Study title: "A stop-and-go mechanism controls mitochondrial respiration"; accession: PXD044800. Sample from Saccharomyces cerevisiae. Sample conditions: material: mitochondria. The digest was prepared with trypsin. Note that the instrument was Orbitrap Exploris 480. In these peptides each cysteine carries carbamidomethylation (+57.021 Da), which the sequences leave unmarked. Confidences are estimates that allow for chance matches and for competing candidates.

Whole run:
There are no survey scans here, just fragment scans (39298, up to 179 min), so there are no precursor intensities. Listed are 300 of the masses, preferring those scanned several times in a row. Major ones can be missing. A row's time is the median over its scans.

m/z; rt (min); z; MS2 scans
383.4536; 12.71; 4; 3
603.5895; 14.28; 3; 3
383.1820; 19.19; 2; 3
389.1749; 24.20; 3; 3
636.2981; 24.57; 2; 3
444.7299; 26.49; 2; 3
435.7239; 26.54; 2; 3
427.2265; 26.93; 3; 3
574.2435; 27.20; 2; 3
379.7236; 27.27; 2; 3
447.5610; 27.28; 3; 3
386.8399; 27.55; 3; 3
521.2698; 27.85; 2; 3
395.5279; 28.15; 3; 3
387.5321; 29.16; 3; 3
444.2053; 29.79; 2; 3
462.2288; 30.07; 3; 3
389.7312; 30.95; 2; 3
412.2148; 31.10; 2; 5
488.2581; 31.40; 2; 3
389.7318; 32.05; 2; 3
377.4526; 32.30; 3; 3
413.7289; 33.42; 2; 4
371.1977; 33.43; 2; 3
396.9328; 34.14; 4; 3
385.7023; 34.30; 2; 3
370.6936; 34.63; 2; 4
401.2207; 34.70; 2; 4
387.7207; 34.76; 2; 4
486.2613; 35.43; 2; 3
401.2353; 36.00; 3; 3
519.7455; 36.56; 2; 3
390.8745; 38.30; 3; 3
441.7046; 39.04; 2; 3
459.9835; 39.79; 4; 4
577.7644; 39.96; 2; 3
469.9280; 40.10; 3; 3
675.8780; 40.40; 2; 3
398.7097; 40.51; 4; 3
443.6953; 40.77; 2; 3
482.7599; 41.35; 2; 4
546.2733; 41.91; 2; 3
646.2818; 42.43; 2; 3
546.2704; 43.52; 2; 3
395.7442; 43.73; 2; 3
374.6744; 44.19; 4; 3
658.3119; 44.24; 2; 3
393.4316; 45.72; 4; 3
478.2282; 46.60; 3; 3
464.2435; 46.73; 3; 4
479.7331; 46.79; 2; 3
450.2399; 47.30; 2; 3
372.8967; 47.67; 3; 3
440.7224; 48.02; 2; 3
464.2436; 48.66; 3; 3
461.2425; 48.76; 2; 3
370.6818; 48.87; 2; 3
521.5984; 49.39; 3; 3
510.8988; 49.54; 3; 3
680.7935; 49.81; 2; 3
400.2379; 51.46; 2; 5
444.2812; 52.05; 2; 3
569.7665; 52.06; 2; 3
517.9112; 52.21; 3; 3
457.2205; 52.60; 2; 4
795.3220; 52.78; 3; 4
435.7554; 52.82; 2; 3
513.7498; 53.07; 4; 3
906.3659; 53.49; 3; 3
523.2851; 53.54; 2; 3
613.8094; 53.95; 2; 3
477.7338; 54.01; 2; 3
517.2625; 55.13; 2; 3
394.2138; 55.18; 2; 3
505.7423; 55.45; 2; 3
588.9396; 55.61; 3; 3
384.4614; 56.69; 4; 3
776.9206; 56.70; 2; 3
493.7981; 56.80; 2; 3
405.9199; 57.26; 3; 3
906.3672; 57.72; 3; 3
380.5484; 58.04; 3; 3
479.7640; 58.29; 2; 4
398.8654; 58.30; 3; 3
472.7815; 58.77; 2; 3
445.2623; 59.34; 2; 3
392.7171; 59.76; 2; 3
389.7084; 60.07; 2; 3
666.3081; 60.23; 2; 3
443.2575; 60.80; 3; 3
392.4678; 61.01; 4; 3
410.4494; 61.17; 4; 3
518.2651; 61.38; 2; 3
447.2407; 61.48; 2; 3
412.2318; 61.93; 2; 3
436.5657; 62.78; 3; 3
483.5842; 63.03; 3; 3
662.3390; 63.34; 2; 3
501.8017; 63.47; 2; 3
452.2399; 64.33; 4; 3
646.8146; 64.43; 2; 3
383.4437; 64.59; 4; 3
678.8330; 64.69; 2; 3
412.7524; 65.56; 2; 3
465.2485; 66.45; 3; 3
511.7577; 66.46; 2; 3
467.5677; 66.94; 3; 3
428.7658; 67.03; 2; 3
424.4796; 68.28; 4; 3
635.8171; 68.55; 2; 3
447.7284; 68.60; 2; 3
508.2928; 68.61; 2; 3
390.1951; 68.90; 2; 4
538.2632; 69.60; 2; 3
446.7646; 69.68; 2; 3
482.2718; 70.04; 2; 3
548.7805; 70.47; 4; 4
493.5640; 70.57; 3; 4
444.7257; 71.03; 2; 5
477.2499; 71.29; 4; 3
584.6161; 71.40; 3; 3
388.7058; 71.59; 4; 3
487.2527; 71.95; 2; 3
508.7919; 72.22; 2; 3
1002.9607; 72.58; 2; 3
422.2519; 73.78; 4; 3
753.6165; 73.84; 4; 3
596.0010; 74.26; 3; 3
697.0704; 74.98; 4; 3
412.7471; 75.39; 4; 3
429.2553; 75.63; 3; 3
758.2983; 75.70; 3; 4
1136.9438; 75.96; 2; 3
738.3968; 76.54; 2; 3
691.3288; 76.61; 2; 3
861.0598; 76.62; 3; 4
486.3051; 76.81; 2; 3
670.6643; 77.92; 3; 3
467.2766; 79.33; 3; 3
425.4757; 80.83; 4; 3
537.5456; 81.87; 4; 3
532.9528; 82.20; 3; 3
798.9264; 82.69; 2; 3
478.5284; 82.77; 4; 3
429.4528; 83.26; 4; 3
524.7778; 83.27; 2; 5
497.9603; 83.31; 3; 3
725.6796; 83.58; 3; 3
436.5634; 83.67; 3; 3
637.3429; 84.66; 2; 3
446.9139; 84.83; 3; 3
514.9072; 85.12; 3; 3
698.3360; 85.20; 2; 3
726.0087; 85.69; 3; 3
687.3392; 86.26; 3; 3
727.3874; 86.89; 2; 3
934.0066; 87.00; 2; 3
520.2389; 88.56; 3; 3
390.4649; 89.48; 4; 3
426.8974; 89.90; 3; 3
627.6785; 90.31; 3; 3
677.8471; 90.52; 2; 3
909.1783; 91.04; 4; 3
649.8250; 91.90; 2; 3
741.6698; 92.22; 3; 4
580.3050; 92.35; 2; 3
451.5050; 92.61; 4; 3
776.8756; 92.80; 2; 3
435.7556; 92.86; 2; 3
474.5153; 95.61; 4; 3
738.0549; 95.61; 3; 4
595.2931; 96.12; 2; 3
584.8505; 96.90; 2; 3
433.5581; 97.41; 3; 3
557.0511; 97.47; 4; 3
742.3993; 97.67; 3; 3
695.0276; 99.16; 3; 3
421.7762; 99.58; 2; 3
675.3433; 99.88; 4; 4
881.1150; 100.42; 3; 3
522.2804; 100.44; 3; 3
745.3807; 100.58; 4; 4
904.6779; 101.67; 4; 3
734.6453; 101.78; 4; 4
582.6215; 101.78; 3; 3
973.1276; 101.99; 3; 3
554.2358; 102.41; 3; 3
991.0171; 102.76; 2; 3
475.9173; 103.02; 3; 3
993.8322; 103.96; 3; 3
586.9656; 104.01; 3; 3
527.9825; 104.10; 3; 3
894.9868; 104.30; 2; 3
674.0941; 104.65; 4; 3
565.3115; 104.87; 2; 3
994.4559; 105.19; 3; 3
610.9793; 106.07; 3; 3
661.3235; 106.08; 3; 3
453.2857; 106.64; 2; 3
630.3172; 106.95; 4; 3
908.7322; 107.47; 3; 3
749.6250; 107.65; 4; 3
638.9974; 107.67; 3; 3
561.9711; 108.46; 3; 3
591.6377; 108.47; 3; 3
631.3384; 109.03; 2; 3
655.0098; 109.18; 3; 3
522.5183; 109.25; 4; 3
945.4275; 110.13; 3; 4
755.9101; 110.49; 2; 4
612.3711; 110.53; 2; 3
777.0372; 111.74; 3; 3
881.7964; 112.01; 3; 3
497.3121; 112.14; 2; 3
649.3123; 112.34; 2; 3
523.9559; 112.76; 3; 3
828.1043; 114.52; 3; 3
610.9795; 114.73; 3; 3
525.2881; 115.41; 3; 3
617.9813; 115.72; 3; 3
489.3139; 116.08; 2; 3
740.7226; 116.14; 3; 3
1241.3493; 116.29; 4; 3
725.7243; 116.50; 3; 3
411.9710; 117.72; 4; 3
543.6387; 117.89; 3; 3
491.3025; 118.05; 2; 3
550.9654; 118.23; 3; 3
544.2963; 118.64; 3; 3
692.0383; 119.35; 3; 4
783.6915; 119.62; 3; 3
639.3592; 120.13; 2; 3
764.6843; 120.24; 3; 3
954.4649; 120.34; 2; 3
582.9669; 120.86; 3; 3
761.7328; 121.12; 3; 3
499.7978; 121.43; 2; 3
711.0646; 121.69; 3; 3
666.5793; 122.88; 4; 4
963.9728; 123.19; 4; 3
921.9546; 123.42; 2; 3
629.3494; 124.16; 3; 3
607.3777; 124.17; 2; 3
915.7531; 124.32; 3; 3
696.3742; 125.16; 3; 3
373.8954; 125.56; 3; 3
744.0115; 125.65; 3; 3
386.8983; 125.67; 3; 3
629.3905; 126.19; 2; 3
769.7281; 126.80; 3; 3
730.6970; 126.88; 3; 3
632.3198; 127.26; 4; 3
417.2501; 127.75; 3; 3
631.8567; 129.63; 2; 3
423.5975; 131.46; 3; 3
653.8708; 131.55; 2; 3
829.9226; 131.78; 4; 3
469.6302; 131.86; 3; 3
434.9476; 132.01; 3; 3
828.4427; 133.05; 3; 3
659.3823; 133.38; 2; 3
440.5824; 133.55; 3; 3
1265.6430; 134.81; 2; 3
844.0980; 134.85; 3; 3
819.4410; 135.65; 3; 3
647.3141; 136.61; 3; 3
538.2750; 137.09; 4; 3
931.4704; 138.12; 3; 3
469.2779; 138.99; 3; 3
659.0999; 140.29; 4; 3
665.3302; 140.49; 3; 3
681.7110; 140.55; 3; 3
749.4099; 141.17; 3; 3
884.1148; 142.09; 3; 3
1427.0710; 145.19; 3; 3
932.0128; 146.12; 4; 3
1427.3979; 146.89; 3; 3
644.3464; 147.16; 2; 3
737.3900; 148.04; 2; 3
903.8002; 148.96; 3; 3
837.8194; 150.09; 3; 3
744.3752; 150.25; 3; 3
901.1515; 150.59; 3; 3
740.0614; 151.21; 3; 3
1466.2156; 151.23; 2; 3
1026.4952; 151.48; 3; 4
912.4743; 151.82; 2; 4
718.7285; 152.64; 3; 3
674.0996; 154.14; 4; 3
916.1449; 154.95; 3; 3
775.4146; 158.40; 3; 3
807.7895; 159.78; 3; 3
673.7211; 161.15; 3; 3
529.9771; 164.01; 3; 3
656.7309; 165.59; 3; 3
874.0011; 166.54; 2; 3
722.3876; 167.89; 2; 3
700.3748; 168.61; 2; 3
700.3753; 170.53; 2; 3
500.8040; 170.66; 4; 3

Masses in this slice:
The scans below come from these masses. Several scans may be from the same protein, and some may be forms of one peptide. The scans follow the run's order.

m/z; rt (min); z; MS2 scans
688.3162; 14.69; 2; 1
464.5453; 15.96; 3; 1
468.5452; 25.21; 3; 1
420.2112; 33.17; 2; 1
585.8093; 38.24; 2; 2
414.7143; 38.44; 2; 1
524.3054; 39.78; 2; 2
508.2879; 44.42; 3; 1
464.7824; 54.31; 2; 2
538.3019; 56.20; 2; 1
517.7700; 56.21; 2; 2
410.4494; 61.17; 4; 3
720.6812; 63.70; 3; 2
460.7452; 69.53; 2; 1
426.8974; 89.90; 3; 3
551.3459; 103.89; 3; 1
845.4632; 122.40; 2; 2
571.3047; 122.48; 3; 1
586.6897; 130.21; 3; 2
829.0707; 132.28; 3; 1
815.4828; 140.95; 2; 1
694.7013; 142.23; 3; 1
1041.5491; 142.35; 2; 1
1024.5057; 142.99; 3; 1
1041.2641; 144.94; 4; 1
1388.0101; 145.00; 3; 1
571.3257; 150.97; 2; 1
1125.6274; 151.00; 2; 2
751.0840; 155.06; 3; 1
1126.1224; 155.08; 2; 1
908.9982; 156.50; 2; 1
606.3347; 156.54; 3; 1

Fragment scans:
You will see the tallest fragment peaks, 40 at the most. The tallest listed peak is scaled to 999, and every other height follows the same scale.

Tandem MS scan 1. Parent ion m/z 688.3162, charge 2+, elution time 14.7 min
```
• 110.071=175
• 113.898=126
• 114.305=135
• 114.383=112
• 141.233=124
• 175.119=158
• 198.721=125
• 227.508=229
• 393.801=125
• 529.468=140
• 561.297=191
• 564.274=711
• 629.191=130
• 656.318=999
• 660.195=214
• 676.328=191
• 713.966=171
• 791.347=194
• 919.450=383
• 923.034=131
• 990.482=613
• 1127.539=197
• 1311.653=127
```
Assignment: M[Oxidation]THAKDDSEVAR - 99%
From: External NADH-ubiquinone oxidoreductase 1, mitochondrial (NDE1, P40215)
Marked peaks: 175.12 y1; 561.30 y5; 676.33 y6; 791.35 y7; 919.45 y8; 990.48 y9; 1127.54 y10; 564.27 y10++; 656.32 prec-CH4SO++; 110.07 imm H

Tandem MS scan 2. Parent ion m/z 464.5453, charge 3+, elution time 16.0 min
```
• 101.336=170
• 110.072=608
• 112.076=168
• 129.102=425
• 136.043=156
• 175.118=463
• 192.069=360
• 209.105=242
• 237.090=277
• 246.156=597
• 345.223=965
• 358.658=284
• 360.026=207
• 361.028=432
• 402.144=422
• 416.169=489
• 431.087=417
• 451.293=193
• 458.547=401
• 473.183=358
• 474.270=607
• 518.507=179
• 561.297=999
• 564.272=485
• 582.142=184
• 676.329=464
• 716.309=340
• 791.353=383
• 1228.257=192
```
Compared with scan 1, the neutral mass is about 16.00 Da heavier. The peaks in common include scan 1's y1, y5, y6, y7 and y10++.
Assignment: M[Dioxidation]THAKDDSEVAR - 90%
From: External NADH-ubiquinone oxidoreductase 1, mitochondrial (NDE1, P40215)
Marked peaks: 175.12 y1; 246.16 y2; 345.22 y3; 474.27 y4; 561.30 y5; 676.33 y6; 791.35 y7; 564.27 y10++; 402.14 b3; 473.18 b4; 237.09 b4++; 716.31 b6; 358.66 b6++; 416.17 b7++; 136.04 a1; 458.55 prec-H2O+++; 209.11 int(HA); 110.07 imm H

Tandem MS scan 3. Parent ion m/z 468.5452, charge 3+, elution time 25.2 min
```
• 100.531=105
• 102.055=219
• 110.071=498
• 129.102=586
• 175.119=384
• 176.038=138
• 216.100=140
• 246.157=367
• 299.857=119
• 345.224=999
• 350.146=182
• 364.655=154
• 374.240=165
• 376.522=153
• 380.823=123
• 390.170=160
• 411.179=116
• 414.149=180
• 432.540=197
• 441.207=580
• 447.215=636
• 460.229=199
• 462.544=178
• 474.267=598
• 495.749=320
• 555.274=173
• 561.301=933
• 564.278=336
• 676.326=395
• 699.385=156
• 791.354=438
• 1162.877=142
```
Compared with scan 1, this peptide measures about 28.00 Da heavier. The peaks in common include scan 1's y1, y5, y6, y7 and y10++.
Assignment: [Formyl]-M[Oxidation]THAKDDSEVAR - 90%
From: External NADH-ubiquinone oxidoreductase 1, mitochondrial (NDE1, P40215)
Marked peaks: 175.12 y1; 246.16 y2; 345.22 y3; 474.27 y4; 561.30 y5; 676.33 y6; 791.35 y7; 460.23 y8++; 495.75 y9++; 564.28 y10++; 376.52 y10+++; 176.04 b1; 414.15 b3; 364.66 b6++; 555.27 y10-H2O++; 350.15 b3-CH4SO; 447.22 prec-CH4SO+++; 462.54 prec-H2O+++; 102.06 imm E; 110.07 imm H

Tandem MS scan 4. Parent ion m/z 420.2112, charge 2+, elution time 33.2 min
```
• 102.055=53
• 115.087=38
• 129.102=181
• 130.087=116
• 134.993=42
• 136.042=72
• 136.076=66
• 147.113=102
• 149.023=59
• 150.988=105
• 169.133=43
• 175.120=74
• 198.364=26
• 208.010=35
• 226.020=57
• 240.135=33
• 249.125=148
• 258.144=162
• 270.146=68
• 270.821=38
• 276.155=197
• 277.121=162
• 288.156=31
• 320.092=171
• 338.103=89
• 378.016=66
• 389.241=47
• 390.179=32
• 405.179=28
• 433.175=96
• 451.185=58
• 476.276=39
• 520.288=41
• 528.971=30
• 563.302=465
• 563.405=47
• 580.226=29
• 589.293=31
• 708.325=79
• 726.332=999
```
Assignment: IM[Dioxidation]SSIEK - 90%
From: External NADH-ubiquinone oxidoreductase 1, mitochondrial (NDE1, P40215)
Marked peaks: 147.11 y1; 276.16 y2; 389.24 y3; 563.30 y5; 726.33 y6; 277.12 b2; 451.19 b4; 129.10 y1-H2O; 130.09 y1-NH3; 258.14 y2-H2O; 708.33 y6-H2O; 433.18 b4-H2O; 249.13 a2; 270.15 int(SSI-H2O); 288.16 int(SSI); 320.09 int(M[Dioxidation]SS-H2O); 338.10 int(M[Dioxidation]SS); 102.06 imm E

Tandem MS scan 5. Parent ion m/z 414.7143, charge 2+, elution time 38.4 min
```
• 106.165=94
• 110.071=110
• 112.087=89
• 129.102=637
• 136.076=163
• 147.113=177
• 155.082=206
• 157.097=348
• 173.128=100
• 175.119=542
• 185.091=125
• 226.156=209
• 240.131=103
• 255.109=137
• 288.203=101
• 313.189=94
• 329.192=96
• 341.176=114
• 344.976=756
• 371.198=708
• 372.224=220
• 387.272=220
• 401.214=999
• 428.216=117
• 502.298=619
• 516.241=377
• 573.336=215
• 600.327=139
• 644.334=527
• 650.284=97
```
Assignment: SPKDPER - 98%
From: External NADH-ubiquinone oxidoreductase 1, mitochondrial (NDE1, P40215)
Marked peaks: 175.12 y1; 401.21 y3; 516.24 y4; 644.33 y5; 371.20 y6++; 185.09 b2; 313.19 b3; 428.22 b4; 157.10 a2; 226.16 int(PK); 112.09 imm R-NH3

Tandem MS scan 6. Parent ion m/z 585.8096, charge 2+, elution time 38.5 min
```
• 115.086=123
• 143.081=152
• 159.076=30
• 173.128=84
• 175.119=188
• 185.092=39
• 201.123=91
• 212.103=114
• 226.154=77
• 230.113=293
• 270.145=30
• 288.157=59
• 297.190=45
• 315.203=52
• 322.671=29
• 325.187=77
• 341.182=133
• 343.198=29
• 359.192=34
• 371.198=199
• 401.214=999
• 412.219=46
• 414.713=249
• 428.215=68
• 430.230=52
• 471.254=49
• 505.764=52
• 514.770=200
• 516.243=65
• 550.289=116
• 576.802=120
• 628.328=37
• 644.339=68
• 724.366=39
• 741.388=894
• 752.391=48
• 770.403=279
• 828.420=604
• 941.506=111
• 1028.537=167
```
Compared with scan 5, this peptide measures about 342.19 Da heavier. Shared peaks include that scan's y1, y3, y4, y5 and y6++. Moved by the same mass: scan 5's b4 to 770.40 (b8 here).
Assignment: AASLSPKDPER - 99%
From: External NADH-ubiquinone oxidoreductase 1, mitochondrial (NDE1, P40215)
Marked peaks: 175.12 y1; 401.21 y3; 516.24 y4; 644.34 y5; 322.67 y5++; 741.39 y6; 371.20 y6++; 828.42 y7; 414.71 y7++; 941.51 y8; 471.25 y8++; 1028.54 y9; 514.77 y9++; 550.29 y10++; 143.08 b2; 230.11 b3; 343.20 b4; 430.23 b5; 770.40 b8; 724.37 y6-NH3; 505.76 y9-H2O++; 212.10 b3-H2O; 325.19 b4-H2O; 412.22 b5-H2O; 752.39 b8-H2O; 115.09 a2; 315.20 a4; 576.80 prec-H2O++; 159.08 int(AS); 173.13 int(SL-CO); 185.09 int(SP); 201.12 int(SL); 226.15 int(PK); 270.15 int(SLS-H2O); 288.16 int(SLS); 341.18 int(PKD); 359.19 int(ASLS); 428.22 int(SPKD)

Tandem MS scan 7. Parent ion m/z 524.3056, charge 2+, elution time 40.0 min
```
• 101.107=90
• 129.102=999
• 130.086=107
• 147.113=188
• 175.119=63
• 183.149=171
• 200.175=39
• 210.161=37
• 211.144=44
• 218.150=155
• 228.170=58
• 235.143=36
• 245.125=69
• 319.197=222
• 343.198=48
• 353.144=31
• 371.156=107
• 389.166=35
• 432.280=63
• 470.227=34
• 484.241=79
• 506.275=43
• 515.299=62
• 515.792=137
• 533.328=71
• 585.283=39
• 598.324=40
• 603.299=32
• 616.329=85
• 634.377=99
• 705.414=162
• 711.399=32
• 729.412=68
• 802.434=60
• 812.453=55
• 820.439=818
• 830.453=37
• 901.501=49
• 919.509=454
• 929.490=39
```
Assignment: KVDATTITAK - 99%
From: External NADH-ubiquinone oxidoreductase 1, mitochondrial (NDE1, P40215)
Marked peaks: 147.11 y1; 218.15 y2; 319.20 y3; 432.28 y4; 533.33 y5; 634.38 y6; 705.41 y7; 820.44 y8; 919.51 y9; 228.17 b2; 343.20 b3; 616.33 b6; 729.41 b7; 830.45 b8; 901.50 b9; 129.10 y1-H2O; 130.09 y1-NH3; 802.43 y8-H2O; 210.16 b2-H2O; 211.14 b2-NH3; 598.32 b6-H2O; 711.40 b7-H2O; 812.45 b8-H2O; 101.11 a1; 200.18 a2; 515.30 prec-H2O++; 515.79 prec-NH3++; 389.17 int(DATT)

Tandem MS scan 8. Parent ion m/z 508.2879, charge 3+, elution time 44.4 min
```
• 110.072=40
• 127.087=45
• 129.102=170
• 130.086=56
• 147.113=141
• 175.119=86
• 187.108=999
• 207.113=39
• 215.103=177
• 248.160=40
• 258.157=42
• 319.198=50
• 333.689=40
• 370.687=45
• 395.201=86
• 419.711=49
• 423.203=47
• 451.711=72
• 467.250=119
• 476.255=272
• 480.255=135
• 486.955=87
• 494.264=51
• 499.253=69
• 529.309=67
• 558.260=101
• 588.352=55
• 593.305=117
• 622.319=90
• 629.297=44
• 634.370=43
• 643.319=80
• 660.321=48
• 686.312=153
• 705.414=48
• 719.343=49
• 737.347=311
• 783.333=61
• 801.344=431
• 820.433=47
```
Relative to scan 7, this peptide measures about 475.25 Da heavier. Recurring here: that scan's y1, y3, y6, y7 and y8.
Assignment: TM[Oxidation]VKKVDATTITAK - 99%
From: External NADH-ubiquinone oxidoreductase 1, mitochondrial (NDE1, P40215)
Marked peaks: 147.11 y1; 319.20 y3; 634.37 y6; 705.41 y7; 820.43 y8; 588.35 y11++; 476.26 b4; 129.10 y1-H2O; 130.09 y1-NH3; 486.96 prec-CH4SO+++

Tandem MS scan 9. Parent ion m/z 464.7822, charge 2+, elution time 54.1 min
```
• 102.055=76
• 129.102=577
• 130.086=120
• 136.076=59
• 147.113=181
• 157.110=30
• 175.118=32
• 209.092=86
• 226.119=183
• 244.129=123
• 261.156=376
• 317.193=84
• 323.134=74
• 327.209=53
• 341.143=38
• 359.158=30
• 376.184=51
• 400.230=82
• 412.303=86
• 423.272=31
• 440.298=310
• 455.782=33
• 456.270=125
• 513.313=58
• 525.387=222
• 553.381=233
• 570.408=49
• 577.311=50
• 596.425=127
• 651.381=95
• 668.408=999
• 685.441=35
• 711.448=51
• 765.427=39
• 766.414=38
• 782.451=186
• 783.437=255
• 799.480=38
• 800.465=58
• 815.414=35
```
Assignment: RGLLIDNK - 99%
From: External NADH-ubiquinone oxidoreductase 1, mitochondrial (NDE1, P40215)
Marked peaks: 147.11 y1; 261.16 y2; 376.18 y3; 440.30 b4; 553.38 b5; 668.41 b6; 782.45 b7; 129.10 y1-H2O; 130.09 y1-NH3; 244.13 y2-NH3; 359.16 y3-NH3; 423.27 b4-NH3; 651.38 b6-NH3; 765.43 b7-NH3; 412.30 a4; 525.39 a5; 455.78 prec-H2O++; 456.27 prec-NH3++

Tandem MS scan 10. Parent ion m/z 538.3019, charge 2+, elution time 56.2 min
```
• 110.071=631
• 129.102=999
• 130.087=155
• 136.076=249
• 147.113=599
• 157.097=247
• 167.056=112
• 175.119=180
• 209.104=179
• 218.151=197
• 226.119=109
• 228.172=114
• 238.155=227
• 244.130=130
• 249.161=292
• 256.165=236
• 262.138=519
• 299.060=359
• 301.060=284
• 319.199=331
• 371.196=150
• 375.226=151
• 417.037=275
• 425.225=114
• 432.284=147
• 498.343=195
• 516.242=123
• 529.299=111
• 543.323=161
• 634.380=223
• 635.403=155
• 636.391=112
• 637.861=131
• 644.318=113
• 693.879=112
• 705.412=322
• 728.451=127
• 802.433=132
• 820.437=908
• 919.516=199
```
Against scan 7, this peptide measures about 27.99 Da heavier. The peaks in common include that scan's y1, y2, y3, y4, y6, y7, y8 and y9. Shifted by that mass: that scan's b2 to 256.17, b3 to 371.20, b6 to 644.32.
Assignment: [Formyl]-KVDATTITAK - 85%
From: External NADH-ubiquinone oxidoreductase 1, mitochondrial (NDE1, P40215)
Marked peaks: 147.11 y1; 218.15 y2; 319.20 y3; 432.28 y4; 634.38 y6; 705.41 y7; 820.44 y8; 919.52 y9; 157.10 b1; 256.17 b2; 371.20 b3; 644.32 b6; 130.09 y1-NH3; 802.43 y8-H2O; 238.16 b2-H2O; 129.10 a1; 228.17 a2; 529.30 prec-H2O++

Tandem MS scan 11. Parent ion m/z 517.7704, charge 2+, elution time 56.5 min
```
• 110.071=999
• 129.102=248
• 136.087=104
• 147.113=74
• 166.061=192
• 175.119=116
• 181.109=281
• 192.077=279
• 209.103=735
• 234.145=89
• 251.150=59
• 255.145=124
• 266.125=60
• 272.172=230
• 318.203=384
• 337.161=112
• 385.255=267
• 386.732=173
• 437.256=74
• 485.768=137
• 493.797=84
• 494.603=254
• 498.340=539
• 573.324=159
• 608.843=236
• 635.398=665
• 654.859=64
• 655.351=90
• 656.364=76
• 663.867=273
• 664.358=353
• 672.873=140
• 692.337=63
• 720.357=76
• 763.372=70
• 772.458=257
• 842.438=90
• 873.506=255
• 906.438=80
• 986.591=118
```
Assignment: KWM[Oxidation]PELSK - 90%
From: External NADH-ubiquinone oxidoreductase 1, mitochondrial (NDE1, P40215)
Marked peaks: 147.11 y1; 234.15 y2; 573.32 y5; 720.36 y6; 906.44 y7; 129.10 y1-H2O; 656.36 y6-CH4SO; 842.44 y7-CH4SO; 485.77 prec-CH4SO++
Likely also present: AHQTELTHHLLPR (3+), giving 175.12 y1; 209.10 b2; 272.17 y2; 337.16 b3; 385.26 y3; 498.34 y4; 635.40 y5; 772.46 y6; 873.51 y7; 986.59 y8

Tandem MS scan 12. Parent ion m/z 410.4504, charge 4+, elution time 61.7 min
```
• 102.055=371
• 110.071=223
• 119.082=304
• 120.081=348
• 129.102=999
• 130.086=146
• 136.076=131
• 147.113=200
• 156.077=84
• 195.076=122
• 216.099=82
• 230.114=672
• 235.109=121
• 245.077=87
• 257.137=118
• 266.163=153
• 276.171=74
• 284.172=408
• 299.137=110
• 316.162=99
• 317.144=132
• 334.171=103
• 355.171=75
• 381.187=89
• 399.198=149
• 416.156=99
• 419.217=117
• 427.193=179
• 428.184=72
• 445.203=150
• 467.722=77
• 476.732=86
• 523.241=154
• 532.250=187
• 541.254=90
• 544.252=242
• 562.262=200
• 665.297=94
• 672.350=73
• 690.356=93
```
Assignment: TQSQIEDFKYN[Deamidated]HK - 99%
From: External NADH-ubiquinone oxidoreductase 1, mitochondrial (NDE1, P40215)
Marked peaks: 147.11 y1; 284.17 y2; 399.20 y3; 562.26 y4; 690.36 y5; 419.22 y6++; 476.73 y7++; 541.25 y8++; 230.11 b2; 317.14 b3; 445.20 b4; 129.10 y1-H2O; 130.09 y1-NH3; 266.16 y2-H2O; 381.19 y3-H2O; 544.25 y4-H2O; 467.72 y7-H2O++; 532.25 y8-H2O++; 299.14 b3-H2O; 427.19 b4-H2O; 428.18 b4-NH3; 216.10 int(QS); 245.08 int(ED); 276.17 int(FK); 416.16 int(YN[Deamidated]H); 102.06 imm E; 110.07 imm H; 120.08 imm F; 136.08 imm Y

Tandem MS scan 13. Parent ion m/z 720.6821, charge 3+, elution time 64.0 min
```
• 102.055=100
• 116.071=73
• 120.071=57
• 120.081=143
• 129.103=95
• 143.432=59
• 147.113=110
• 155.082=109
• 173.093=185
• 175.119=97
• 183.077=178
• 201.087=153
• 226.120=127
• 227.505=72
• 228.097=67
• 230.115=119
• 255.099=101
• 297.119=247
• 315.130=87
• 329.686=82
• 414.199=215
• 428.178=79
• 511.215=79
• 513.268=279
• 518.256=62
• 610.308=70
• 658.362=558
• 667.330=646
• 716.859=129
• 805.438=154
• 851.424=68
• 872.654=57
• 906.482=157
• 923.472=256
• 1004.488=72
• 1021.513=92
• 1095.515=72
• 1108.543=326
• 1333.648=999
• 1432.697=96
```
Assignment: EANPSTQVPQSDTFPNGSKR - 99%
From: External NADH-ubiquinone oxidoreductase 1, mitochondrial (NDE1, P40215)
Marked peaks: 175.12 y1; 658.36 y6; 329.69 y6++; 805.44 y7; 906.48 y8; 1021.51 y9; 1108.54 y10; 1333.65 y12; 667.33 y12++; 716.86 y13++; 923.47 y17++; 201.09 b2; 315.13 b3; 1004.49 y9-NH3; 183.08 b2-H2O; 297.12 b3-H2O; 102.06 a1; 173.09 a2; 226.12 int(PQ); 230.12 int(TQ); 414.20 int(PSTQ); 428.18 int(PQSD); 513.27 int(PSTQV); 120.08 imm F

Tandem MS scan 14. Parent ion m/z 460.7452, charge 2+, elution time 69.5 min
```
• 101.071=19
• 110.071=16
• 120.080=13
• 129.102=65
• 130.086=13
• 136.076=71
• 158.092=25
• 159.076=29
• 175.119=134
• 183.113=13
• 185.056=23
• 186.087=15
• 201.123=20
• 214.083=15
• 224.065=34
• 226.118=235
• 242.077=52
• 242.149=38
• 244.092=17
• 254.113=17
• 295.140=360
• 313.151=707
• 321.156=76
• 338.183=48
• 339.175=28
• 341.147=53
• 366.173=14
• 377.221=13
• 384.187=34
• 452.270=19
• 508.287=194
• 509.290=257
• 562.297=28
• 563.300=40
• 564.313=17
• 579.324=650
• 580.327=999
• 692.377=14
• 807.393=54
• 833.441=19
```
Assignment: IDQLNW[Trp->Kynurenin]K - 40%
From: External NADH-ubiquinone oxidoreductase 1, mitochondrial (NDE1, P40215), if the peptide is right
Marked peaks: 564.31 y4; 692.38 y5; 807.39 y6; 129.10 y1-H2O; 130.09 y1-NH3; 338.18 y5-NH3++; 201.12 a2; 101.07 imm Q

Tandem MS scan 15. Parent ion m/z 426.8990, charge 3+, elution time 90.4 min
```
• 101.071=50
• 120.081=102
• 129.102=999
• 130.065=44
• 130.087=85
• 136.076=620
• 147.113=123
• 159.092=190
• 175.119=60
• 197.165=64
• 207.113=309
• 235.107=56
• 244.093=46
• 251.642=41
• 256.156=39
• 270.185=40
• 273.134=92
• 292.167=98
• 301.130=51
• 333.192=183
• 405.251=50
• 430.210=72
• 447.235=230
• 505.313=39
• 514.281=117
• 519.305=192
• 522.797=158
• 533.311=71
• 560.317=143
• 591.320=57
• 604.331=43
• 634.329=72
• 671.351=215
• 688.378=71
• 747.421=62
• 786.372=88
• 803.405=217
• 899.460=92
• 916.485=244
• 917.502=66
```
Assignment: AYKIDQLNWK - 99%
From: External NADH-ubiquinone oxidoreductase 1, mitochondrial (NDE1, P40215)
Marked peaks: 147.11 y1; 333.19 y2; 447.24 y3; 560.32 y4; 688.38 y5; 803.41 y6; 916.49 y7; 522.80 y8++; 604.33 y9++; 235.11 b2; 591.32 b5; 129.10 y1-H2O; 130.09 y1-NH3; 430.21 y3-NH3; 671.35 y5-NH3; 786.37 y6-NH3; 899.46 y7-NH3; 514.28 y8-NH3++; 207.11 a2; 244.09 int(DQ); 273.13 int(NW-CO); 292.17 int(YK); 301.13 int(NW); 405.25 int(YKI); 101.07 imm Q; 136.08 imm Y; 159.09 imm W

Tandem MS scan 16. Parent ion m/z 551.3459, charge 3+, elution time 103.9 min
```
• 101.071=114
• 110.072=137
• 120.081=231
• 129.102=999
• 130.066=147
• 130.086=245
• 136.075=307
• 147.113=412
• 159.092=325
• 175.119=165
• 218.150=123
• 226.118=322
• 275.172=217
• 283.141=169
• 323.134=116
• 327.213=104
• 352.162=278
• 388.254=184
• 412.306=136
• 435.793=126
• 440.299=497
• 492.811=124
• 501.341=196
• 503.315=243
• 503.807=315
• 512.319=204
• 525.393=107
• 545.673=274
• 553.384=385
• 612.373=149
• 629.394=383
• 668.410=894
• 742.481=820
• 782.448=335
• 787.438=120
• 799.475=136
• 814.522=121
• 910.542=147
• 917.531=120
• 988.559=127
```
Relative to scan 9, the neutral mass is about 723.47 Da heavier. The peaks in common include that scan's b4, b5, b6, b7 and y1.
Assignment: RGLLIDNKLQLLGAK - 99%
From: External NADH-ubiquinone oxidoreductase 1, mitochondrial (NDE1, P40215)
Marked peaks: 147.11 y1; 218.15 y2; 275.17 y3; 388.25 y4; 501.34 y5; 629.39 y6; 742.48 y7; 435.79 y8++; 492.81 y9++; 327.21 b3; 440.30 b4; 553.38 b5; 668.41 b6; 782.45 b7; 910.54 b8; 512.32 b9++; 129.10 y1-H2O; 130.09 y1-NH3; 612.37 y6-NH3; 503.32 b9-H2O++; 503.81 b9-NH3++; 412.31 a4; 545.67 prec-NH3+++; 101.07 imm Q

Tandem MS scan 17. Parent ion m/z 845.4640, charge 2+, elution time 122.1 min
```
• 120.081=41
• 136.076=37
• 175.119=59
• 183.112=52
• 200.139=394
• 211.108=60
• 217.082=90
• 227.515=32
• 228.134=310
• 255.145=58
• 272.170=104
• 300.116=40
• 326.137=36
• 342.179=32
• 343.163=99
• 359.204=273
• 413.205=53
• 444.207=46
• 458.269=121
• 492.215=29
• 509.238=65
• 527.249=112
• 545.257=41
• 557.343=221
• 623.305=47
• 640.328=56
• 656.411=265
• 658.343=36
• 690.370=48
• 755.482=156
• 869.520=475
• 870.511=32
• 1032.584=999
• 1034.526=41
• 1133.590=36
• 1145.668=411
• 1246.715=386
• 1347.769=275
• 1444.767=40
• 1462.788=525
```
Assignment: NLDTTLYNVVVVSPR - 99%
From: External NADH-ubiquinone oxidoreductase 1, mitochondrial (NDE1, P40215)
Marked peaks: 175.12 y1; 272.17 y2; 359.20 y3; 458.27 y4; 557.34 y5; 656.41 y6; 755.48 y7; 869.52 y8; 1032.58 y9; 1145.67 y10; 1246.72 y11; 1347.77 y12; 1462.79 y13; 228.13 b2; 343.16 b3; 444.21 b4; 545.26 b5; 658.34 b6; 1034.53 b9; 1133.59 b10; 255.15 y2-NH3; 342.18 y3-NH3; 1444.77 y13-H2O; 211.11 b2-NH3; 326.14 b3-NH3; 527.25 b5-H2O; 640.33 b6-H2O; 200.14 a2; 217.08 int(DT); 136.08 imm Y

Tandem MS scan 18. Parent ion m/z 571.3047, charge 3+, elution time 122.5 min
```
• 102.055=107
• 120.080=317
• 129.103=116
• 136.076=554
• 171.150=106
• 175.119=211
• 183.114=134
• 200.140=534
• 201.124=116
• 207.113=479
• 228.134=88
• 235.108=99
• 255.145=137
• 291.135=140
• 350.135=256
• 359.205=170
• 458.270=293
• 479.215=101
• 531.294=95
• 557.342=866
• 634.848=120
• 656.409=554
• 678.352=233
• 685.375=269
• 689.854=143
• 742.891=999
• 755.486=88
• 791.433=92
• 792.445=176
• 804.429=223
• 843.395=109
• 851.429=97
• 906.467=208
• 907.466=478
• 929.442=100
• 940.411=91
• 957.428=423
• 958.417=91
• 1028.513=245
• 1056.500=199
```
Assignment: unidentified

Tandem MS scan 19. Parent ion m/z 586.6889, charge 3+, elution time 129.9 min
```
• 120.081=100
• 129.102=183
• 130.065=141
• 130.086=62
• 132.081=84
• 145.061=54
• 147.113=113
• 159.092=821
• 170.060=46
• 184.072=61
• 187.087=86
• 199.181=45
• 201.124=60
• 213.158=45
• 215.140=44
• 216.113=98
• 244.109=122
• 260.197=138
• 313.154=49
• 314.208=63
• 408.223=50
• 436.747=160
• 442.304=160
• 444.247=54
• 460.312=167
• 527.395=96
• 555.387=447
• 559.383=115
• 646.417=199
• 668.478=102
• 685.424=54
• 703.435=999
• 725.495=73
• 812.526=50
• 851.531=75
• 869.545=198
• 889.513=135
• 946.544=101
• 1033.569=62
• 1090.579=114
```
Assignment: KTLVILGSGWGSVSLLK - 99%
From: External NADH-ubiquinone oxidoreductase 1, mitochondrial (NDE1, P40215)
Marked peaks: 147.11 y1; 260.20 y2; 460.31 y4; 559.38 y5; 646.42 y6; 703.44 y7; 889.51 y8; 946.54 y9; 1033.57 y10; 1090.58 y11; 442.30 b4; 555.39 b5; 668.48 b6; 725.50 b7; 812.53 b8; 869.55 b9; 129.10 y1-H2O; 130.09 y1-NH3; 685.42 y7-H2O; 436.75 y8-NH3++; 851.53 b9-H2O; 527.40 a5; 145.06 int(GS); 201.12 int(SL); 213.16 int(LV); 215.14 int(TL); 216.11 int(GW-CO); 244.11 int(GW); 314.21 int(TLV); 159.09 imm W

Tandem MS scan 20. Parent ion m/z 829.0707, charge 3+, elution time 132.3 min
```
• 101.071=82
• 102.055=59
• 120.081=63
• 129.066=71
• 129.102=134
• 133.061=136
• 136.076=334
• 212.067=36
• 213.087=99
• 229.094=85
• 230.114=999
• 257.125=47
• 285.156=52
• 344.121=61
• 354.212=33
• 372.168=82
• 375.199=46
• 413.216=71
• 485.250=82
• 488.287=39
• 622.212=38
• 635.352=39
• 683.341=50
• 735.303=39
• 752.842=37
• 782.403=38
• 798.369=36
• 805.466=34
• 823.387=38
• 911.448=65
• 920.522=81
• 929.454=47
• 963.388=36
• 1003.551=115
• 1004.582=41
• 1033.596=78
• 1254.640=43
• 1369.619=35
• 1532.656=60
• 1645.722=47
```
Assignment: NNDYDLDLKYDYLVVGVGAQPN - 90%
From: External NADH-ubiquinone oxidoreductase 1, mitochondrial (NDE1, P40215)
Marked peaks: 133.06 y1; 230.11 y2; 229.09 b2; 344.12 b3; 622.21 b5; 735.30 b6; 1532.66 b12; 1645.72 b13; 213.09 y2-NH3; 212.07 b2-NH3; 129.07 int(GA); 257.13 int(GAQ); 285.16 int(GVGA); 101.07 imm Q; 136.08 imm Y

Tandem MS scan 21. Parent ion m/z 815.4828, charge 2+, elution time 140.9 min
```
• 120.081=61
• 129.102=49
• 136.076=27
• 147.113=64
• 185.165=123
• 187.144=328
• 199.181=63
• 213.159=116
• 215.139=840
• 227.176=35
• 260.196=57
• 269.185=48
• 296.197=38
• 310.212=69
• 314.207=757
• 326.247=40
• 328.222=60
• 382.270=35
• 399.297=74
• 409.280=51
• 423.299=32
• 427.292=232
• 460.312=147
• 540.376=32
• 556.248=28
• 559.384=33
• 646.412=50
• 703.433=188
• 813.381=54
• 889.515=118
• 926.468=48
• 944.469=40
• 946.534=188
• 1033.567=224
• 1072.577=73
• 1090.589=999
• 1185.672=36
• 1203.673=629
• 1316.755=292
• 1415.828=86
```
Against scan 19, the neutral mass is about 128.09 Da lighter. Recurring here: scan 19's y4, y5, y6, y7, y8, y9, y10 and y11. Moved by the same mass: that scan's b4 to 314.21 (b3 here), b5 to 427.29 (b4 here), b6 to 540.38 (b5 here).
Assignment: TLVILGSGWGSVSLLK - 99%
From: External NADH-ubiquinone oxidoreductase 1, mitochondrial (NDE1, P40215)
Marked peaks: 147.11 y1; 260.20 y2; 460.31 y4; 559.38 y5; 646.41 y6; 703.43 y7; 889.52 y8; 946.53 y9; 1033.57 y10; 1090.59 y11; 1203.67 y12; 1316.76 y13; 1415.83 y14; 215.14 b2; 314.21 b3; 427.29 b4; 540.38 b5; 129.10 y1-H2O; 1072.58 y11-H2O; 1185.67 y12-H2O; 296.20 b3-H2O; 409.28 b4-H2O; 187.14 a2; 399.30 a4; 185.17 int(LV-CO); 199.18 int(IL-CO); 213.16 int(LV); 227.18 int(IL); 326.25 int(LVI)

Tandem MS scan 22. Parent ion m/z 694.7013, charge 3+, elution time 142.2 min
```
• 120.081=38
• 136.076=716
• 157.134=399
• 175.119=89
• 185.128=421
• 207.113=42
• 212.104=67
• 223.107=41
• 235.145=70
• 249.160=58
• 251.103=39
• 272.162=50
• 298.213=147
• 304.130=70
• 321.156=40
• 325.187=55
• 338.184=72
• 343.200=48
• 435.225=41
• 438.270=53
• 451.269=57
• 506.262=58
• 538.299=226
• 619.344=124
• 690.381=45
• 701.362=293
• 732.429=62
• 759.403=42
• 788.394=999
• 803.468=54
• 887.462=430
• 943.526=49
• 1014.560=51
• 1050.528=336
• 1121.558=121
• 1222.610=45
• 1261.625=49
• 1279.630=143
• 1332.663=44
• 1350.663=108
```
Assignment: ALLYSALAGTAYVSYSLYR - 99%
From: External NADH-ubiquinone oxidoreductase 1, mitochondrial (NDE1, P40215)
Marked peaks: 175.12 y1; 338.18 y2; 451.27 y3; 538.30 y4; 701.36 y5; 788.39 y6; 887.46 y7; 1050.53 y8; 1121.56 y9; 1222.61 y10; 1279.63 y11; 1350.66 y12; 185.13 b2; 298.21 b3; 619.34 b6; 732.43 b7; 803.47 b8; 321.16 y2-NH3; 1261.63 y11-H2O; 1332.66 y12-H2O; 943.53 b10-H2O; 1014.56 b11-H2O; 157.13 a2; 223.11 int(YS-CO); 251.10 int(YS); 272.16 int(SAL); 343.20 int(SALA); 435.23 int(LYSA); 136.08 imm Y

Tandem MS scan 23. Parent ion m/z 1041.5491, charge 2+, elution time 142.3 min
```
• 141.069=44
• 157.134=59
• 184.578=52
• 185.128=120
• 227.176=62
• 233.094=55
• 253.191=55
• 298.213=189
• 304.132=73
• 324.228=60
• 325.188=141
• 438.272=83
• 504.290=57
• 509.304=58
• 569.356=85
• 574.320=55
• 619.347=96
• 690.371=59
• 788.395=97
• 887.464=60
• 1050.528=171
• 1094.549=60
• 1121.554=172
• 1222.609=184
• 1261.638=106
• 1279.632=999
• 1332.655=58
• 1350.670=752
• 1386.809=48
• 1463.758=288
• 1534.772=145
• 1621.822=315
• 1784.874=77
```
Same neutral mass as scan 22, at another charge and at about the same time. Recurring here: scan 22's b6, y6, y7, y8, y9, y10, y11 and y12.
Assignment: ALLYSALAGTAYVSYSLYR - 99%
From: External NADH-ubiquinone oxidoreductase 1, mitochondrial (NDE1, P40215)
Marked peaks: 788.40 y6; 887.46 y7; 1050.53 y8; 1121.55 y9; 1222.61 y10; 1279.63 y11; 1350.67 y12; 1463.76 y13; 1534.77 y14; 1621.82 y15; 1784.87 y16; 185.13 b2; 298.21 b3; 619.35 b6; 1261.64 y11-H2O; 1332.66 y12-H2O; 157.13 a2; 227.18 int(LL)

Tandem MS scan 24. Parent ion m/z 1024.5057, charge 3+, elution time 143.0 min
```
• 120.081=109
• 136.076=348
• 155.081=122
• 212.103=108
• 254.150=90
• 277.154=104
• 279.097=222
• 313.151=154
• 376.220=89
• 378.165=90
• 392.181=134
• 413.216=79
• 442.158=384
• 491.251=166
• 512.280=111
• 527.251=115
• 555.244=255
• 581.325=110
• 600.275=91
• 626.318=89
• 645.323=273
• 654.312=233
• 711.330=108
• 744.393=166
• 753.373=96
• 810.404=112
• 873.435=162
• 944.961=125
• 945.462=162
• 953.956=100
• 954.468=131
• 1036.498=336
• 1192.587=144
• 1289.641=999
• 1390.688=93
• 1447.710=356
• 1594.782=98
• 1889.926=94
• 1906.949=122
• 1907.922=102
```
Assignment: YDYLVVGVGAQPNTFGTPGVYEYSSFLK - 99%
From: External NADH-ubiquinone oxidoreductase 1, mitochondrial (NDE1, P40215)
Marked peaks: 581.33 y5; 744.39 y6; 873.44 y7; 1036.50 y8; 1192.59 y10; 1289.64 y11; 645.32 y11++; 1390.69 y12; 1447.71 y13; 1594.78 y14; 953.96 y17++; 279.10 b2; 442.16 b3; 555.24 b4; 654.31 b5; 753.37 b6; 810.40 b7; 944.96 y17-H2O++; 527.25 a4; 626.32 a5; 155.08 int(PG); 212.10 int(PN); 254.15 int(PGV); 277.15 int(YL); 313.15 int(PNT); 376.22 int(YLV); 392.18 int(DYL); 491.25 int(DYLV); 120.08 imm F; 136.08 imm Y; 945.46 y17-H2O++ isotope

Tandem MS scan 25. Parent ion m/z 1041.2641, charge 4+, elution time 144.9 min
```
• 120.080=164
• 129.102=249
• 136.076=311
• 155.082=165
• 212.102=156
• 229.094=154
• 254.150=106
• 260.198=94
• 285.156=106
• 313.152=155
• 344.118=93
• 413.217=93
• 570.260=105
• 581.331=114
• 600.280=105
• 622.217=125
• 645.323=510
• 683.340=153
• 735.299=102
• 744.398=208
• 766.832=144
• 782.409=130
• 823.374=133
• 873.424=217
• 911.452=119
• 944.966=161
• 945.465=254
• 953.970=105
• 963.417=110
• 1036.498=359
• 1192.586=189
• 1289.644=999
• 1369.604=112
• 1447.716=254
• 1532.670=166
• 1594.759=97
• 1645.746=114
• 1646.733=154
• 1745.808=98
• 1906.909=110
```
Compared with scan 24, the neutral mass is about 1090.53 Da heavier. The peaks in common include scan 24's y7, y8, y10, y11, y11++, y13, y14 and y17++. Shifted by that mass: that scan's b2 to 1369.60 (b11 here), b3 to 1532.67 (b12 here), b4 to 1645.75 (b13 here).
Assignment: NNDYDLDLKYDYLVVGVGAQPNTFGTPGVYEYSSFLK - 90%
From: External NADH-ubiquinone oxidoreductase 1, mitochondrial (NDE1, P40215)
Marked peaks: 260.20 y2; 581.33 y5; 744.40 y6; 873.42 y7; 1036.50 y8; 1192.59 y10; 1289.64 y11; 645.32 y11++; 1447.72 y13; 1594.76 y14; 1906.91 y17; 953.97 y17++; 229.09 b2; 344.12 b3; 622.22 b5; 735.30 b6; 963.42 b8; 1369.60 b11; 1532.67 b12; 766.83 b12++; 1645.75 b13; 823.37 b13++; 129.10 y1-H2O; 944.97 y17-H2O++; 945.47 y17-NH3++; 155.08 int(PG); 212.10 int(PN); 254.15 int(PGV); 285.16 int(GVGA); 313.15 int(PNT); 570.26 int(KYDY); 120.08 imm F; 136.08 imm Y

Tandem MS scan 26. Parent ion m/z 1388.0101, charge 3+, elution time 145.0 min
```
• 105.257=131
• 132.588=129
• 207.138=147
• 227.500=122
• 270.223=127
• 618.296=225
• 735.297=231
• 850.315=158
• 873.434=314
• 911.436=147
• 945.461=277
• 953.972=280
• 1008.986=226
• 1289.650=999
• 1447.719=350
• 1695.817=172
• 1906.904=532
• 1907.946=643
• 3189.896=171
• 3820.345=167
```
The same neutral mass as scan 25, at another charge and at about the same time. The peaks in common include scan 25's b6, y7, y11, y13, y17 and y17++.
Assignment: NNDYDLDLKYDYLVVGVGAQPNTFGTPGVYEYSSFLK - 60%
From: External NADH-ubiquinone oxidoreductase 1, mitochondrial (NDE1, P40215), if the peptide is right
Marked peaks: 873.43 y7; 1289.65 y11; 1447.72 y13; 1695.82 y15; 1906.90 y17; 953.97 y17++; 735.30 b6; 850.32 b7; 945.46 y17-NH3++; 1008.99 y18-H2O++

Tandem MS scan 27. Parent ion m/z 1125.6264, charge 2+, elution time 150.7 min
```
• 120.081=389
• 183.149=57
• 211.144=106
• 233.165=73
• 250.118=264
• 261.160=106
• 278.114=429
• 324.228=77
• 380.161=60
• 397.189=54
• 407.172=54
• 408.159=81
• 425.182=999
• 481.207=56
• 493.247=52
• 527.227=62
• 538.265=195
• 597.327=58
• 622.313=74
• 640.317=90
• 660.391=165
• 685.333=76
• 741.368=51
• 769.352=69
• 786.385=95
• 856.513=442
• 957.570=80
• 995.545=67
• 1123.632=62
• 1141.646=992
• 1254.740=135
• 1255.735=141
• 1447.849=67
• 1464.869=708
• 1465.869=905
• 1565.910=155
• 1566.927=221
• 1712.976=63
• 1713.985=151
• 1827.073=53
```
Assignment: NYFLFTPLLPSTPVGTIELK - 99%
From: External NADH-ubiquinone oxidoreductase 1, mitochondrial (NDE1, P40215)
Marked peaks: 660.39 y6; 856.51 y8; 957.57 y9; 1141.65 y11; 1254.74 y12; 1464.87 y14; 1565.91 y15; 1712.98 y16; 278.11 b2; 425.18 b3; 538.27 b4; 685.33 b5; 786.39 b6; 1123.63 y11-H2O; 1447.85 y14-NH3; 407.17 b3-H2O; 408.16 b3-NH3; 769.35 b6-NH3; 250.12 a2; 397.19 a3; 183.15 int(PL-CO); 211.14 int(PL); 233.17 int(FL-CO); 261.16 int(FL); 324.23 int(PLL); 597.33 int(PVGTIE); 120.08 imm F; 1255.74 y12 isotope; 1465.87 y14 isotope

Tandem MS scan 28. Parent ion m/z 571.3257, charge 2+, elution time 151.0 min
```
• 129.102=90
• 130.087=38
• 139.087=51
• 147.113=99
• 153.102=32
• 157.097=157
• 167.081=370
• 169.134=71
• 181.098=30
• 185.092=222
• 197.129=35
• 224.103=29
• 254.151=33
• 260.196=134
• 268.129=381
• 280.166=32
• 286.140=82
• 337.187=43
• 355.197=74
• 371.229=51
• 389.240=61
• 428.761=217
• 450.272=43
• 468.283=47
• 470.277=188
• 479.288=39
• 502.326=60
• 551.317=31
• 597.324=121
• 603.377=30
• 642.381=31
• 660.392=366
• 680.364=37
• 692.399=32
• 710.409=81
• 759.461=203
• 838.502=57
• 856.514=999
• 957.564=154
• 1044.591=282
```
Compared with scan 27, this peptide measures about 1108.60 Da lighter. Shared peaks include scan 27's y6, y8 and y9.
Assignment: PSTPVGTIELK - 99%
From: External NADH-ubiquinone oxidoreductase 1, mitochondrial (NDE1, P40215)
Marked peaks: 147.11 y1; 260.20 y2; 389.24 y3; 502.33 y4; 603.38 y5; 660.39 y6; 759.46 y7; 856.51 y8; 428.76 y8++; 957.56 y9; 479.29 y9++; 1044.59 y10; 185.09 b2; 286.14 b3; 129.10 y1-H2O; 130.09 y1-NH3; 371.23 y3-H2O; 642.38 y6-H2O; 838.50 y8-H2O; 470.28 y9-H2O++; 167.08 b2-H2O; 268.13 b3-H2O; 157.10 a2; 169.13 int(PV-CO); 197.13 int(PV); 254.15 int(PVG); 355.20 int(TPVG); 468.28 int(PVGTI); 597.32 int(PVGTIE)

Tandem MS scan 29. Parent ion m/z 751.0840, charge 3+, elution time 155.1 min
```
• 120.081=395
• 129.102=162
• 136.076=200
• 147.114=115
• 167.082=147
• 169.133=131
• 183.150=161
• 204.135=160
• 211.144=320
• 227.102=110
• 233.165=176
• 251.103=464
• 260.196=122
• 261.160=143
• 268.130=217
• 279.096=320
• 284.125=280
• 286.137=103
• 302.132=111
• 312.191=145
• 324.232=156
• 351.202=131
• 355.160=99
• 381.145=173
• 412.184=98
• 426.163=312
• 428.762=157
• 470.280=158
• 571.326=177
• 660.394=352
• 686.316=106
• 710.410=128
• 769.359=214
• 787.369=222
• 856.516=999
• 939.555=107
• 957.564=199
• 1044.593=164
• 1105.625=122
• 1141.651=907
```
Against scan 27, this peptide measures about 0.99 Da heavier. Recurring here: that scan's y6, y8, y9 and y11. Moved by the same mass: that scan's b3 to 426.16, b5 to 686.32, b6 to 787.37.
Assignment: N[Deamidated]YFLFTPLLPSTPVGTIELK - 90%
From: External NADH-ubiquinone oxidoreductase 1, mitochondrial (NDE1, P40215)
Marked peaks: 147.11 y1; 260.20 y2; 660.39 y6; 856.52 y8; 428.76 y8++; 957.56 y9; 1044.59 y10; 1141.65 y11; 571.33 y11++; 279.10 b2; 426.16 b3; 686.32 b5; 787.37 b6; 129.10 y1-H2O; 939.56 y9-H2O; 470.28 y9-H2O++; 769.36 b6-H2O; 251.10 a2; 183.15 int(PL-CO); 211.14 int(PL); 233.17 int(FL-CO); 261.16 int(FL); 312.19 int(TPL); 324.23 int(PLL); 120.08 imm F; 136.08 imm Y

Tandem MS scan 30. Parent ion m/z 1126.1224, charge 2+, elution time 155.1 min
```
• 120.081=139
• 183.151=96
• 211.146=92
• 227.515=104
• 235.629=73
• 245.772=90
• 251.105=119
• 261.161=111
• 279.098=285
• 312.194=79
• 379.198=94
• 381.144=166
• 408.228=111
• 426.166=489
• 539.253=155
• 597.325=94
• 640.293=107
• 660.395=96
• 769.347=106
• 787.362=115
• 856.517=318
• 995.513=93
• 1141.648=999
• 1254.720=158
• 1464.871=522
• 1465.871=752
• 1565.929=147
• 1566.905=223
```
The same neutral mass as scan 29, in a different charge state and at about the same time. Recurring here: that scan's b2, b3, b6, y6, y8 and y11.
Assignment: N[Deamidated]YFLFTPLLPSTPVGTIELK - 85%
From: External NADH-ubiquinone oxidoreductase 1, mitochondrial (NDE1, P40215)
Marked peaks: 660.40 y6; 856.52 y8; 1141.65 y11; 1254.72 y12; 1464.87 y14; 1565.93 y15; 279.10 b2; 426.17 b3; 539.25 b4; 787.36 b6; 251.11 a2; 183.15 int(PL-CO); 211.15 int(PL); 261.16 int(FL); 312.19 int(TPL); 408.23 int(FLF); 597.33 int(PVGTIE); 120.08 imm F; 1465.87 y14 isotope

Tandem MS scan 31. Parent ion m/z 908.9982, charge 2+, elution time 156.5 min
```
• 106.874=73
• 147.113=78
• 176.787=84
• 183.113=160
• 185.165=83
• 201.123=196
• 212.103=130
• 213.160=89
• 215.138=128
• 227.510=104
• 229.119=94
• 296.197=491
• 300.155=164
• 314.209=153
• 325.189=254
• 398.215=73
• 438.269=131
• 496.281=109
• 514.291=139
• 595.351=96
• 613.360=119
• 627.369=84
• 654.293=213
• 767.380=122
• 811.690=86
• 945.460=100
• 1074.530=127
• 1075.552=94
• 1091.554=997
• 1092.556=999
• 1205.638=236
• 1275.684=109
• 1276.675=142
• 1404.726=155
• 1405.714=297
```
Assignment: VTLVEALPNILNMFDK - 99%
From: External NADH-ubiquinone oxidoreductase 1, mitochondrial (NDE1, P40215)
Marked peaks: 147.11 y1; 654.29 y5; 767.38 y6; 1091.55 y9; 1275.68 y11; 1404.73 y12; 201.12 b2; 314.21 b3; 613.36 b6; 1074.53 y9-NH3; 183.11 b2-H2O; 296.20 b3-H2O; 595.35 b6-H2O; 185.17 int(LV-CO); 212.10 int(PN); 213.16 int(LV); 215.14 int(TL); 229.12 int(VE); 300.16 int(VEA); 325.19 int(LPN); 438.27 int(LPNI); 1092.56 y9 isotope

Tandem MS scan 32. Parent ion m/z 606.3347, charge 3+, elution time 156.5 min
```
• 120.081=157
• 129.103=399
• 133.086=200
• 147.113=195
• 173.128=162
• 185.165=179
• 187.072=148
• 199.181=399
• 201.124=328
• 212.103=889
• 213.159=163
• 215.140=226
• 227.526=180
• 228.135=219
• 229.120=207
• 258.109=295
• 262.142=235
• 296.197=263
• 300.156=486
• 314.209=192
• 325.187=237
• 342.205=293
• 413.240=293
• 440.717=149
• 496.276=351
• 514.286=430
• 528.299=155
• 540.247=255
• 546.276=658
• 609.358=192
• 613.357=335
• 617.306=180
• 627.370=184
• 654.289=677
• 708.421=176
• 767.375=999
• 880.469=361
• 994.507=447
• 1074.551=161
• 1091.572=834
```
Same neutral mass as scan 31, in a different charge state and at about the same time. The peaks in common include scan 31's b2, b3, b6, y1, y5, y6 and y9.
Assignment: VTLVEALPNILNMFDK - 99%
From: External NADH-ubiquinone oxidoreductase 1, mitochondrial (NDE1, P40215)
Marked peaks: 147.11 y1; 262.14 y2; 540.25 y4; 654.29 y5; 767.38 y6; 880.47 y7; 994.51 y8; 1091.57 y9; 546.28 y9++; 201.12 b2; 314.21 b3; 613.36 b6; 129.10 y1-H2O; 296.20 b3-H2O; 708.42 b7-H2O; 173.13 a2; 185.17 int(LV-CO); 212.10 int(PN); 213.16 int(LV); 215.14 int(TL); 228.14 int(NI); 229.12 int(VE); 300.16 int(VEA); 325.19 int(LPN); 342.21 int(LVE); 413.24 int(LVEA); 120.08 imm F

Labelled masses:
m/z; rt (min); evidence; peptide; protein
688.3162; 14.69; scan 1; M[Oxidation]THAKDDSEVAR; NDE1
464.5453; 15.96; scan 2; M[Dioxidation]THAKDDSEVAR; NDE1
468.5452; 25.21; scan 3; [Formyl]-M[Oxidation]THAKDDSEVAR; NDE1
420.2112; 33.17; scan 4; IM[Dioxidation]SSIEK; NDE1
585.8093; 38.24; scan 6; AASLSPKDPER; NDE1
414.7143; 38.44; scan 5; SPKDPER; NDE1
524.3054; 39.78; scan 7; KVDATTITAK; NDE1
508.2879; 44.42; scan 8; TM[Oxidation]VKKVDATTITAK; NDE1
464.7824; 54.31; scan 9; RGLLIDNK; NDE1
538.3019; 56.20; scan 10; [Formyl]-KVDATTITAK; NDE1
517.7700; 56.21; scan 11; KWM[Oxidation]PELSK; NDE1
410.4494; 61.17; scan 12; TQSQIEDFKYN[Deamidated]HK; NDE1
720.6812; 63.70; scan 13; EANPSTQVPQSDTFPNGSKR; NDE1
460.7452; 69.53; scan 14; IDQLNW[Trp->Kynurenin]K (only a guess); NDE1, if the peptide is right
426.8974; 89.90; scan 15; AYKIDQLNWK; NDE1
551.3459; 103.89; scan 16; RGLLIDNKLQLLGAK; NDE1
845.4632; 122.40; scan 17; NLDTTLYNVVVVSPR; NDE1
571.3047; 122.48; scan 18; unassigned; -
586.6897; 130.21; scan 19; KTLVILGSGWGSVSLLK; NDE1
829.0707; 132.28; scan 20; NNDYDLDLKYDYLVVGVGAQPN; NDE1
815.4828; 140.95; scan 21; TLVILGSGWGSVSLLK; NDE1
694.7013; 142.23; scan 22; ALLYSALAGTAYVSYSLYR; NDE1
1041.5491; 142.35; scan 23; ALLYSALAGTAYVSYSLYR; NDE1
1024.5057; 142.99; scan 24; YDYLVVGVGAQPNTFGTPGVYEYSSFLK; NDE1
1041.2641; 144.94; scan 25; NNDYDLDLKYDYLVVGVGAQPNTFGTPGVYEYSSFLK; NDE1
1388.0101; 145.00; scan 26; NNDYDLDLKYDYLVVGVGAQPNTFGTPGVYEYSSFLK (uncertain); NDE1, if the peptide is right
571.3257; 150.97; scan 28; PSTPVGTIELK; NDE1
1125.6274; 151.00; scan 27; NYFLFTPLLPSTPVGTIELK; NDE1
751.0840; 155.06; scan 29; N[Deamidated]YFLFTPLLPSTPVGTIELK; NDE1
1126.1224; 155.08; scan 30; N[Deamidated]YFLFTPLLPSTPVGTIELK; NDE1
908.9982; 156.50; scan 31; VTLVEALPNILNMFDK; NDE1
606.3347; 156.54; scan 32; VTLVEALPNILNMFDK; NDE1

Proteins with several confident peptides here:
- Scans 1, 2, 3, 4, 5, 6, 7, 8, 9, 10, 11, 12, 13, 15, 16, 17, 19, 20, 21, 22, 23, 24, 25, 27, 28, 29, 30, 31 and 32: 22 peptides of External NADH-ubiquinone oxidoreductase 1, mitochondrial (NDE1, P40215). These scans cover residues 74-164, 206-242, 254-271, 303-310, 314-329, 350-363, 403-417, 453-474 and 482-494 of its 560 residues. Scans 14 and 26 may belong here too.